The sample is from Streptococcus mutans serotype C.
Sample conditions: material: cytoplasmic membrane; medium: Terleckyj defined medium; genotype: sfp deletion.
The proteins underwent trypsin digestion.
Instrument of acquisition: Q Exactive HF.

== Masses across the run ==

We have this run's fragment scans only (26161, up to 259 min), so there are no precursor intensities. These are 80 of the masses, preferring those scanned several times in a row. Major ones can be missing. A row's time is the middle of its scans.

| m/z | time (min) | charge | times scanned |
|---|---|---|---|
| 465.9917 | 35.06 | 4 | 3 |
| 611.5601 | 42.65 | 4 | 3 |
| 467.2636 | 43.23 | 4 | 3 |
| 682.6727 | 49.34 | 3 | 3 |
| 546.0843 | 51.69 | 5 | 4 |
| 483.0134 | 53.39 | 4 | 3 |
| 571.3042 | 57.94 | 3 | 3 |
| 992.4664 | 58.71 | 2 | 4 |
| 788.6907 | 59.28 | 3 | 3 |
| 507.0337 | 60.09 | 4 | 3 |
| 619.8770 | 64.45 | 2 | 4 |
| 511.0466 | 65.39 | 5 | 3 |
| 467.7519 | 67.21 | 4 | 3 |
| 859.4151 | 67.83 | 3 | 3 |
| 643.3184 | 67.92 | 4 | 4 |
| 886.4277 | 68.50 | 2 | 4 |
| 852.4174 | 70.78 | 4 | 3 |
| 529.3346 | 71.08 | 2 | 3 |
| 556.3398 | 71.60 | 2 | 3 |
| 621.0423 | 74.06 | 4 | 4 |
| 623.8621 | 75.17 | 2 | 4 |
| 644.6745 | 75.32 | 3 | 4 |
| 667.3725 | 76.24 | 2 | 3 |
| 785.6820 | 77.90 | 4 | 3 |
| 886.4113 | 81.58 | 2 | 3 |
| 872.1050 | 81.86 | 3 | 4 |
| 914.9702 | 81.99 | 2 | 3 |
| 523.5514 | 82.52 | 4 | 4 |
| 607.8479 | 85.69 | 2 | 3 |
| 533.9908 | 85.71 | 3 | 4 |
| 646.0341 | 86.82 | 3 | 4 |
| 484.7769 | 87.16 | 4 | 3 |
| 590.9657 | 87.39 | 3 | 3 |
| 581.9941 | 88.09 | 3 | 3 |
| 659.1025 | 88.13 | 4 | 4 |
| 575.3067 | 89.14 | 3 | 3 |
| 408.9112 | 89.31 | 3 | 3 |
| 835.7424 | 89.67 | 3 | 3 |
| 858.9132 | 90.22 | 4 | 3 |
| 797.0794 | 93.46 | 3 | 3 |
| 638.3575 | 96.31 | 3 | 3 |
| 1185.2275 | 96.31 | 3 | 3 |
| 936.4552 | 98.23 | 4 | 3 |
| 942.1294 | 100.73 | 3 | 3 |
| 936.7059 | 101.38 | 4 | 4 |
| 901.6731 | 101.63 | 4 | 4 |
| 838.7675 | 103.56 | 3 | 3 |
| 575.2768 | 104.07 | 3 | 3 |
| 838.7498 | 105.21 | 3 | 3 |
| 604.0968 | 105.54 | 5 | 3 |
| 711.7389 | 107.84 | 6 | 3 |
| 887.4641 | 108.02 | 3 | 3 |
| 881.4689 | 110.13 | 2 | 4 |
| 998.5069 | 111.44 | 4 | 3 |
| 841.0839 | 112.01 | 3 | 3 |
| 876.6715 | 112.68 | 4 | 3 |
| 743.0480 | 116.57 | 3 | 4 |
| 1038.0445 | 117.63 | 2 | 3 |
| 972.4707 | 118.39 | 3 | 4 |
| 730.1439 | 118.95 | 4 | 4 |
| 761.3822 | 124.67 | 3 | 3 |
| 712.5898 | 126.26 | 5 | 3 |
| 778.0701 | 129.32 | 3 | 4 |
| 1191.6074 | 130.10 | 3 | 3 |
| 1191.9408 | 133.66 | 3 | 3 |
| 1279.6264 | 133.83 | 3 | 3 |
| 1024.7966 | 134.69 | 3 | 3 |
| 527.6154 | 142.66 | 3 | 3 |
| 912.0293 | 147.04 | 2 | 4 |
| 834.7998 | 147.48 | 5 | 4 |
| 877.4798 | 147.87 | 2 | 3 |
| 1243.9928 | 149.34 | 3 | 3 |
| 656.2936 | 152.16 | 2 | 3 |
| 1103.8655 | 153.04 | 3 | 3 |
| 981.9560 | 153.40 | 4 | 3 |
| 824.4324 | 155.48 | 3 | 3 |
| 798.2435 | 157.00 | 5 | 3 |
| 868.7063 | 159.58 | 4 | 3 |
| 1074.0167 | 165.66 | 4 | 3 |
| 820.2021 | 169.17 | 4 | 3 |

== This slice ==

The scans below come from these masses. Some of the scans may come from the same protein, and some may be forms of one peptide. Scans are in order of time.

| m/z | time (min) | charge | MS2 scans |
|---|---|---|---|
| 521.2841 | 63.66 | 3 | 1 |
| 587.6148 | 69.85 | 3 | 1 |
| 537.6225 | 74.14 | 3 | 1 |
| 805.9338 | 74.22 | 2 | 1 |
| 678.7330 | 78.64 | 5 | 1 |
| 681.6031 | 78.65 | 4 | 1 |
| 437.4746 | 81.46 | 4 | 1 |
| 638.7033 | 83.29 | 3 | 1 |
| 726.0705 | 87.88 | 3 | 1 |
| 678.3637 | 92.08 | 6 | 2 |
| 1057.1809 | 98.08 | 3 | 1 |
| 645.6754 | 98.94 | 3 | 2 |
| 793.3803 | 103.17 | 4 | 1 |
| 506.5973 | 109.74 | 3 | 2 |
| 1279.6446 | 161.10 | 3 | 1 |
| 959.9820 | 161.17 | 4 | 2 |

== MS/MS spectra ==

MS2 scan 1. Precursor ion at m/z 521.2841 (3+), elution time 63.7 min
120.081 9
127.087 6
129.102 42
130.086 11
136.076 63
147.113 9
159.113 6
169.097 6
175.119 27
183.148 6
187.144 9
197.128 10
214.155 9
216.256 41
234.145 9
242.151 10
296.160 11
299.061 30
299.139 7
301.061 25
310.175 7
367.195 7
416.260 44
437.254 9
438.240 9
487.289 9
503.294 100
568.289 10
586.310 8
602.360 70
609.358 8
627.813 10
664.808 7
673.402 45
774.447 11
Peptide call: QIAAAMTTTAVSGLAR
Assignment confidence: 99%
Source protein: 2-isopropylmalate synthase (leuA, A0AAX1K392)
Assigned peaks:
503.294 y5
602.360 y6
673.402 y7
416.260 y4
175.119 y1
774.447 y8
296.160 b3-NH3
242.151 b2
568.289 b6-H2O
214.155 a2
438.240 b5-NH3
437.254 b5-H2O
586.310 b6
367.195 b4-NH3

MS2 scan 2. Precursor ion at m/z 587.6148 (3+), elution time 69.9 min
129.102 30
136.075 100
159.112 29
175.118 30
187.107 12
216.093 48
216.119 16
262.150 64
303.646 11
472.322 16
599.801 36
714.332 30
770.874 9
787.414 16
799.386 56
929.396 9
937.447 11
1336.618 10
Peptide call: YGINDIRGFYQGDSR
Assignment confidence: 99%
Source protein: Phenylalanine--tRNA ligase alpha subunit (pheS, Q8CWX1)
Assigned peaks:
136.075 imm Y
262.150 y2
799.386 y14 2+
599.801 y10 2+
714.332 y12 2+
175.118 y1
770.874 y13 2+
929.396 y8

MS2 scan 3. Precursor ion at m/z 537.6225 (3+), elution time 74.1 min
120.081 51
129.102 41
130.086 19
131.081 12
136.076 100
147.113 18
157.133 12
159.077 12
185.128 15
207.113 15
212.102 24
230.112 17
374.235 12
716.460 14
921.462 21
Peptide call: ASAIAYINANTFVQK
Assignment confidence: 90%
Source protein: 2-isopropylmalate synthase (leuA, A0AAX1K392)
Assigned peaks:
136.076 imm Y
120.081 imm F
129.102 y1-H2O
212.102 b3-H2O
921.462 y8
130.086 y1-NH3
147.113 y1
230.112 b3
185.128 int AI
157.133 int AI-CO
159.077 b2
131.081 a2
374.235 y3

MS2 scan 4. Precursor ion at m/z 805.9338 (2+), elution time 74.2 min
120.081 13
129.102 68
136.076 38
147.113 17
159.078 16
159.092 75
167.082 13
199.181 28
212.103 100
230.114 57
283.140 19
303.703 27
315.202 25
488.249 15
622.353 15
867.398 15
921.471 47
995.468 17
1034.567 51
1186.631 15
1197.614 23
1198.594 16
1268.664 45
The same neutral mass as scan 3, at another charge and at about the same time. Shared peaks include that scan's b2, b3, y1 and y8.
Peptide call: ASAIAYINANTFVQK
Assignment confidence: 99%
Source protein: 2-isopropylmalate synthase (leuA, A0AAX1K392)
Assigned peaks:
212.103 b3-H2O
129.102 y1-H2O
230.114 b3
1034.567 y9
921.471 y8
1268.664 y11
136.076 imm Y
1197.614 y10
147.113 y1
159.078 b2
622.353 y5
120.081 imm F

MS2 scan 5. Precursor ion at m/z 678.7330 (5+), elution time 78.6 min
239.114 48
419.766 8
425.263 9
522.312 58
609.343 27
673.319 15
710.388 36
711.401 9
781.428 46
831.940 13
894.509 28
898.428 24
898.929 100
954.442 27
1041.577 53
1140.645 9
Peptide call: SDIDAC[+57.0215]YEALKDAKFPQC[+57.0215]HVFIATSPIHR
Assignment confidence: 90%
Source protein: 2-isopropylmalate synthase (leuA, A0AAX1K392)
Assigned peaks:
522.312 y4
1041.577 y9
781.428 y7
710.388 y6
894.509 y8
609.343 y5
425.263 y3
1140.645 y10

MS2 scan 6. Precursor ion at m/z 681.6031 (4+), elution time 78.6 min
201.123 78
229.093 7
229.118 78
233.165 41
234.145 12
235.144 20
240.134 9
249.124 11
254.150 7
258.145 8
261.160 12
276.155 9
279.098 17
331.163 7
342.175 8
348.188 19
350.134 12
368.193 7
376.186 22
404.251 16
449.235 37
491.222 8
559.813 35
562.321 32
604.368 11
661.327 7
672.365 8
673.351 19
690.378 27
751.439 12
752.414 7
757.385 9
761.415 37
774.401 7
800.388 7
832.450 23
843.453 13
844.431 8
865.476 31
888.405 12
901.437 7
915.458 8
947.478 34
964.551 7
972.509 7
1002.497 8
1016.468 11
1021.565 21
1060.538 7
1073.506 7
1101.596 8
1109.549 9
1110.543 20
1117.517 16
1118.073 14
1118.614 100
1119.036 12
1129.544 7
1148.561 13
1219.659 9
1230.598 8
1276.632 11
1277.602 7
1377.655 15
Peptide call: VEFLDTTLRDGEQTPGVNFSIKEK
Assignment confidence: 99%
Source protein: 2-isopropylmalate synthase (leuA, A0AAX1K392)
Assigned peaks:
1118.614 y10
201.123 a2
229.118 b2
233.165 int FL-CO
559.813 y10 2+
865.476 y7
376.186 b3
1021.565 y9
348.188 a3
404.251 y3
1118.073 y20 2+
751.439 y6
261.160 int FL
604.368 y5
276.155 y2
1109.549 y20-NH3 2+
1219.659 y11
1230.598 b11-NH3
1101.596 y10-NH3
258.145 y2-H2O
964.551 y8
254.150 int PGV
368.193 int PGVN
1060.538 b19 2+

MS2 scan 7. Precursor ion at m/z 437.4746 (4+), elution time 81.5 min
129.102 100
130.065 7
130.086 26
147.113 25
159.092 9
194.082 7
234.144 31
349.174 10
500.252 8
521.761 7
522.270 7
Peptide call: KSTQATLKEMSGNHSK
Assignment confidence: 60%
Other contenders: other (40%)
Source protein: Phenylalanine--tRNA ligase alpha subunit (pheS, Q8CWX1), if the peptide is right
Assigned peaks:
129.102 y1-H2O
234.144 y2
130.086 y1-NH3
147.113 y1
159.092 b3 2+

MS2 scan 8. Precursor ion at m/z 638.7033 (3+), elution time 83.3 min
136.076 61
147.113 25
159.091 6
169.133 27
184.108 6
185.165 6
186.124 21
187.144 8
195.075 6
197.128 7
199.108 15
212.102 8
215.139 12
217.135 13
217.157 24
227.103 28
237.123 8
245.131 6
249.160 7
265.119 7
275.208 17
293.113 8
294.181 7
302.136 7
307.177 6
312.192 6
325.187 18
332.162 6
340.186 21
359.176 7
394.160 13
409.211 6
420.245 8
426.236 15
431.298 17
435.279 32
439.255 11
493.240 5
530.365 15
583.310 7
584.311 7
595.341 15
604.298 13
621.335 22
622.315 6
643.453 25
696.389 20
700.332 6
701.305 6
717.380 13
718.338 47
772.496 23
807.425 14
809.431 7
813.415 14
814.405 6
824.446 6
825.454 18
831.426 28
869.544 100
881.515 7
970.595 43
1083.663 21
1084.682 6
Peptide call: NPLTYEIITPELVGVKK
Assignment confidence: 98%
Source protein: 2-isopropylmalate synthase (leuA, A0AAX1K392)
Assigned peaks:
869.544 y8
136.076 imm Y
718.338 b6
970.595 y9
435.279 y8 2+
831.426 b7
227.103 int PE
147.113 y1
643.453 y6
772.496 y7
1083.663 y10
340.186 int PEL
325.187 b3
275.208 y2
431.298 y4
595.341 int PELVGV
530.365 y5
199.108 int TP
426.236 b4
813.415 b7-H2O
394.160 int TYE
717.380 int PLTYEI
604.298 int PLTYE
215.139 int LT
439.255 int PELV
293.113 int YE
187.144 int LT-CO
212.102 b2
237.123 int TY-CO
294.181 int PLT-H2O
265.119 int TY
197.128 int LT-H2O
195.075 b2-NH3
307.177 b3-H2O
312.192 int PLT
184.108 a2
814.405 b7-NH3
700.332 b6-H2O
409.211 b4-NH3
701.305 b6-NH3

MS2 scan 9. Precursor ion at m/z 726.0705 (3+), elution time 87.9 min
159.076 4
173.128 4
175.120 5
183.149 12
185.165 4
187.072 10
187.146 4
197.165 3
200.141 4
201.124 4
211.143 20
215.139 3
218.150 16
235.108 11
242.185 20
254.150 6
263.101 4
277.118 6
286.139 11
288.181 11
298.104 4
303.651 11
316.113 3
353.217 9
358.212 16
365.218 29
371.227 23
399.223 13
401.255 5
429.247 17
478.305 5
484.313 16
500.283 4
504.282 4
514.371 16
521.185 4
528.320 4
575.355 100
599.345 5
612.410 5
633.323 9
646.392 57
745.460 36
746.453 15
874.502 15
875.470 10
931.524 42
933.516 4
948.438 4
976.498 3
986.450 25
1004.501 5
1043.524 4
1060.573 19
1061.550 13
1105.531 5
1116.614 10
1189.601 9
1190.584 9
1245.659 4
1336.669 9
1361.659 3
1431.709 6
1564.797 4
Peptide call: LKELKLDFEEGEVAPLFAK
Assignment confidence: 99%
Source protein: 2-isopropylmalate synthase (leuA, A0AAX1K392)
Assigned peaks:
575.355 y5
646.392 y6
931.524 y9
745.460 y7
365.218 y3
371.227 b3
242.185 b2
211.143 int PL
1060.573 y10
429.247 y8-NH3 2+
218.150 y2
358.212 int PLF
484.313 b4
874.502 y8
183.149 int PL-CO
286.139 int GEV
288.181 y5 2+
235.108 int DF-CO
1116.614 b9
187.072 int EG
353.217 b3-H2O
1336.669 y12
1189.601 y11
1431.709 b12
277.118 int FE
478.305 y4
612.410 b5
1564.797 y14
200.141 y2-H2O
263.101 int DF
159.076 int EG-CO
298.104 int EEG-H2O
521.185 int DFEE
1245.659 b10
1043.524 y10-NH3
504.282 int KLDF
201.124 y2-NH3
316.113 int EEG

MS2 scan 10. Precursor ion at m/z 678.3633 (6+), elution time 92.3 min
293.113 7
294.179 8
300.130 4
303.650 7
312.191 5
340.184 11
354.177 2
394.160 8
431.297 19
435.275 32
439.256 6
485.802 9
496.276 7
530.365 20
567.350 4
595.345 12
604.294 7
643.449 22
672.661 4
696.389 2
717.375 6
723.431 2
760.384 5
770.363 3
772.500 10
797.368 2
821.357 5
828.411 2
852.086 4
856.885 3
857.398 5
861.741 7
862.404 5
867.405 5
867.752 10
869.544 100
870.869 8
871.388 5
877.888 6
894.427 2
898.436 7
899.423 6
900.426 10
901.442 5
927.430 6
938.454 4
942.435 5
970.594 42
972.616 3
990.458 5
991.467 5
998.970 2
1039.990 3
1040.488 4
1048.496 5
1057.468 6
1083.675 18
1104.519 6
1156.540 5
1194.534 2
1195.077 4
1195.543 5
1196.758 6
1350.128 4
Relative to scan 8, this peptide measures about 2151.05 Da heavier. The peaks in common include that scan's y4, y5, y6, y8, y8 2+, y9 and y10.
Peptide call: AVVGGNAFSHESGIHQDGFLKNPLTYEIITPELVGVKK
Assignment confidence: 60%
Other contenders: other (40%)
Source protein: 2-isopropylmalate synthase (leuA, A0AAX1K392), if the peptide is right
Assigned peaks:
869.544 y8
970.594 y9
435.275 y8 2+
643.449 y6
530.365 y5
431.297 y4
1083.675 y10
595.345 int PELVGV
340.184 int PEL
485.802 y9 2+
294.179 int PLT-H2O
394.160 int TYE
293.113 int YE
604.294 int PLTYE
496.276 int PELVG
439.256 int PELV
1196.758 y11
312.191 int PLT
1156.540 b12
1195.543 b13-H2O
300.130 int GGNA

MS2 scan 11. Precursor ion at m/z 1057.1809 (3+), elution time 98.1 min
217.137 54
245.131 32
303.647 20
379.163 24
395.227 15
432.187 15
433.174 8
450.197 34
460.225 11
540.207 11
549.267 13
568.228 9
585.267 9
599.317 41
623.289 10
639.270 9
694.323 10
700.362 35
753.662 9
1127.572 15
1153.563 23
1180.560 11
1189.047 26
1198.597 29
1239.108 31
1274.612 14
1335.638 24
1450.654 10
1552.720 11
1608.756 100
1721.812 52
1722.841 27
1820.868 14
Peptide call: MISQYAVAGENGGAVIGTDHAAENITGFFTK
Assignment confidence: 90%
Source protein: NH(3)-dependent NAD(+) synthetase (nadE, Q8CWY4)
Assigned peaks:
1608.756 y15
217.137 a2
599.317 y5
700.362 y6
450.197 int SQYA
245.131 b2
1198.597 y11
1153.563 y23 2+
1127.572 y10
395.227 y3
1180.560 y24-NH3 2+
460.225 b4
694.323 b6
623.289 b5

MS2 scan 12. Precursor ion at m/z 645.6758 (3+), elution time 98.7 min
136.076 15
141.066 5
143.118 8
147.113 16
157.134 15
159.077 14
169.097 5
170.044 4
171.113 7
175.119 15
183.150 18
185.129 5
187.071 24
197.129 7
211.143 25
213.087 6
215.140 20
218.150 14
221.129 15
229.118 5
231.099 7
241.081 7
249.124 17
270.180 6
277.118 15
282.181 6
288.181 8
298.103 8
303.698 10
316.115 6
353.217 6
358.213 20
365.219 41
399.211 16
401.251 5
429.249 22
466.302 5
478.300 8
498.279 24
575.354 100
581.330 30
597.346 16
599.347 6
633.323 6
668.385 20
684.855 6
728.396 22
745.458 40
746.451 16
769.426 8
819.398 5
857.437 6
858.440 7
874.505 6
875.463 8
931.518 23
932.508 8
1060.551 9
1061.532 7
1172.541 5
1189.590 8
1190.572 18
Compared with scan 9, this peptide measures about 241.18 Da lighter. Recurring here: that scan's y4, y5, y5 2+, y7, y8, y9, y10 and y11.
Peptide call: ELKLDFEEGEVAPLFAK
Assignment confidence: 99%
Source protein: 2-isopropylmalate synthase (leuA, A0AAX1K392)
Assigned peaks:
575.354 y5
365.219 y3
745.458 y7
581.330 b5-H2O
211.143 int PL
187.071 int EG
931.518 y9
429.249 y8-NH3 2+
728.396 b6-H2O
358.213 int PLF
215.140 a2
1190.572 b10
183.150 int PL-CO
249.124 int FE-CO
147.113 y1
277.118 int FE
218.150 y2
159.077 int EG-CO
1060.551 y10
143.118 int VA-CO
298.103 int EEG-H2O
288.181 y5 2+
478.300 y4
1189.590 y11
875.463 b7
1061.532 b9
171.113 int VA
858.440 b7-NH3
282.181 int APL
857.437 b7-H2O
316.115 int EEG
353.217 b3-H2O
874.505 y8
599.347 b5
1172.541 b10-H2O
466.302 b4-H2O
169.097 int AP
229.118 int LD

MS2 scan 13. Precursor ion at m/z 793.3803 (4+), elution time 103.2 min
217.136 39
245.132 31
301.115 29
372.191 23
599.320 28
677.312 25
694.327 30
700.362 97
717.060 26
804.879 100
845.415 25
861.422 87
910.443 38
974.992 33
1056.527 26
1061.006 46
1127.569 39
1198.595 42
Compared with scan 11, this peptide measures about 0.97 Da heavier. Recurring here: that scan's b2, b6, y5, y6, y10 and y11.
Peptide call: MISQYAVAGEN[+0.9840]GGAVIGTDHAAENITGFFTK
Assignment confidence: 90%
Source protein: NH(3)-dependent NAD(+) synthetase (nadE, Q8CWY4)
Assigned peaks:
804.879 y15 2+
700.362 y6
861.422 y16 2+
1061.006 y21 2+
1198.595 y11
1127.569 y10
217.136 a2
910.443 y8-NH3
974.992 y19 2+
245.132 b2
694.327 b6
599.320 y5
1056.527 y9

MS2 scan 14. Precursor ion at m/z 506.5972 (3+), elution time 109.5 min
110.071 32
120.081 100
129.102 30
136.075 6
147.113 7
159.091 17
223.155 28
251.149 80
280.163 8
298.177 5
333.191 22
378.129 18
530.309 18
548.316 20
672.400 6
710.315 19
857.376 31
Peptide call: HLPISIFDDFWK
Assignment confidence: 99%
Source protein: NH(3)-dependent NAD(+) synthetase (nadE, Q8CWY4)
Assigned peaks:
120.081 imm F
251.149 b2
110.071 imm H
857.376 y6
129.102 y1-H2O
223.155 a2
333.191 y2
548.316 b5
710.315 y5
378.129 int FDD
530.309 b5-H2O
159.091 imm W
280.163 int PIS-H2O
147.113 y1
298.177 int PIS

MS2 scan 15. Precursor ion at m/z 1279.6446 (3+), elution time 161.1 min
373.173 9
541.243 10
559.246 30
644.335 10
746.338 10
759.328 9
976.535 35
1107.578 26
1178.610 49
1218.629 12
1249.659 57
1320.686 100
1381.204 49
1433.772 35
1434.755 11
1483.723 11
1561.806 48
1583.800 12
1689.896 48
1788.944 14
Peptide call: WGISDIEAGFPAASPDSFEAVKQIAAAMTTTAVSGLAR
Assignment confidence: 60%
Other contenders: other (40%)
Source protein: 2-isopropylmalate synthase (leuA, A0AAX1K392), if the peptide is right
Assigned peaks:
1320.686 y14
1249.659 y13
1178.610 y12
1381.204 y28 2+
1561.806 y16
976.535 y10
1433.772 y15
559.246 b5
1107.578 y11
541.243 b5-H2O

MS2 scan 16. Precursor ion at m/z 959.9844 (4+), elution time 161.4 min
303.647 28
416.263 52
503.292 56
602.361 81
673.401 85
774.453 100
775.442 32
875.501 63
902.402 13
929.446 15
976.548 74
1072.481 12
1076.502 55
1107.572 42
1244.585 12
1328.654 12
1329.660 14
Relative to scan 1, the neutral mass is about 2275.08 Da heavier. The peaks in common include that scan's y4, y5, y6, y7 and y8.
Peptide call: WGISDIEAGFPAASPDSFEAVKQIAAAMTTTAVSGLAR
Assignment confidence: 90%
Source protein: 2-isopropylmalate synthase (leuA, A0AAX1K392)
Assigned peaks:
774.453 y8
673.401 y7
602.361 y6
976.548 y10
875.501 y9
503.292 y5
1076.502 b10
416.263 y4
1107.572 y11
929.446 b9
1244.585 b12

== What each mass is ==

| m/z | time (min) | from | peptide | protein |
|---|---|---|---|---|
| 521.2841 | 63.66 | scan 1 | QIAAAMTTTAVSGLAR | leuA |
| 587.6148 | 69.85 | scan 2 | YGINDIRGFYQGDSR | pheS |
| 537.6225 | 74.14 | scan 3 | ASAIAYINANTFVQK | leuA |
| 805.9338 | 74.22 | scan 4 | ASAIAYINANTFVQK | leuA |
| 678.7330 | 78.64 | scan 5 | SDIDAC[+57.0215]YEALKDAKFPQC[+57.0215]HVFIATSPIHR | leuA |
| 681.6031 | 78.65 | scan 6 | VEFLDTTLRDGEQTPGVNFSIKEK | leuA |
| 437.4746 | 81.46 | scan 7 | KSTQATLKEMSGNHSK (uncertain) | pheS, if the peptide is right |
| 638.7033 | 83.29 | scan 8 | NPLTYEIITPELVGVKK | leuA |
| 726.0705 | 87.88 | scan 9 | LKELKLDFEEGEVAPLFAK | leuA |
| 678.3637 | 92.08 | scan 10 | AVVGGNAFSHESGIHQDGFLKNPLTYEIITPELVGVKK (uncertain) | leuA, if the peptide is right |
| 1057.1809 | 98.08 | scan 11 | MISQYAVAGENGGAVIGTDHAAENITGFFTK | nadE |
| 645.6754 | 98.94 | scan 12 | ELKLDFEEGEVAPLFAK | leuA |
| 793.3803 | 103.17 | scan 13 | MISQYAVAGEN[+0.9840]GGAVIGTDHAAENITGFFTK | nadE |
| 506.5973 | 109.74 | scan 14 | HLPISIFDDFWK | nadE |
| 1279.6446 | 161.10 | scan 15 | WGISDIEAGFPAASPDSFEAVKQIAAAMTTTAVSGLAR (uncertain) | leuA, if the peptide is right |
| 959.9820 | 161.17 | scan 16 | WGISDIEAGFPAASPDSFEAVKQIAAAMTTTAVSGLAR | leuA |

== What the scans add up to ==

- Scans 1, 3, 4, 5, 6, 8, 9, 12 and 16: 8 peptides of 2-isopropylmalate synthase (leuA, A0AAX1K392). These scans cover residues 4-27, 37-74, 78-106, 306-322, 340-358 and 488-502 of its 521 residues. Scans 10 and 15 may belong here too.
- Scans 11, 13 and 14: 2 peptides of NH(3)-dependent NAD(+) synthetase (nadE, Q8CWY4). These scans cover residues 143-173 and 263-274 of its 274 residues.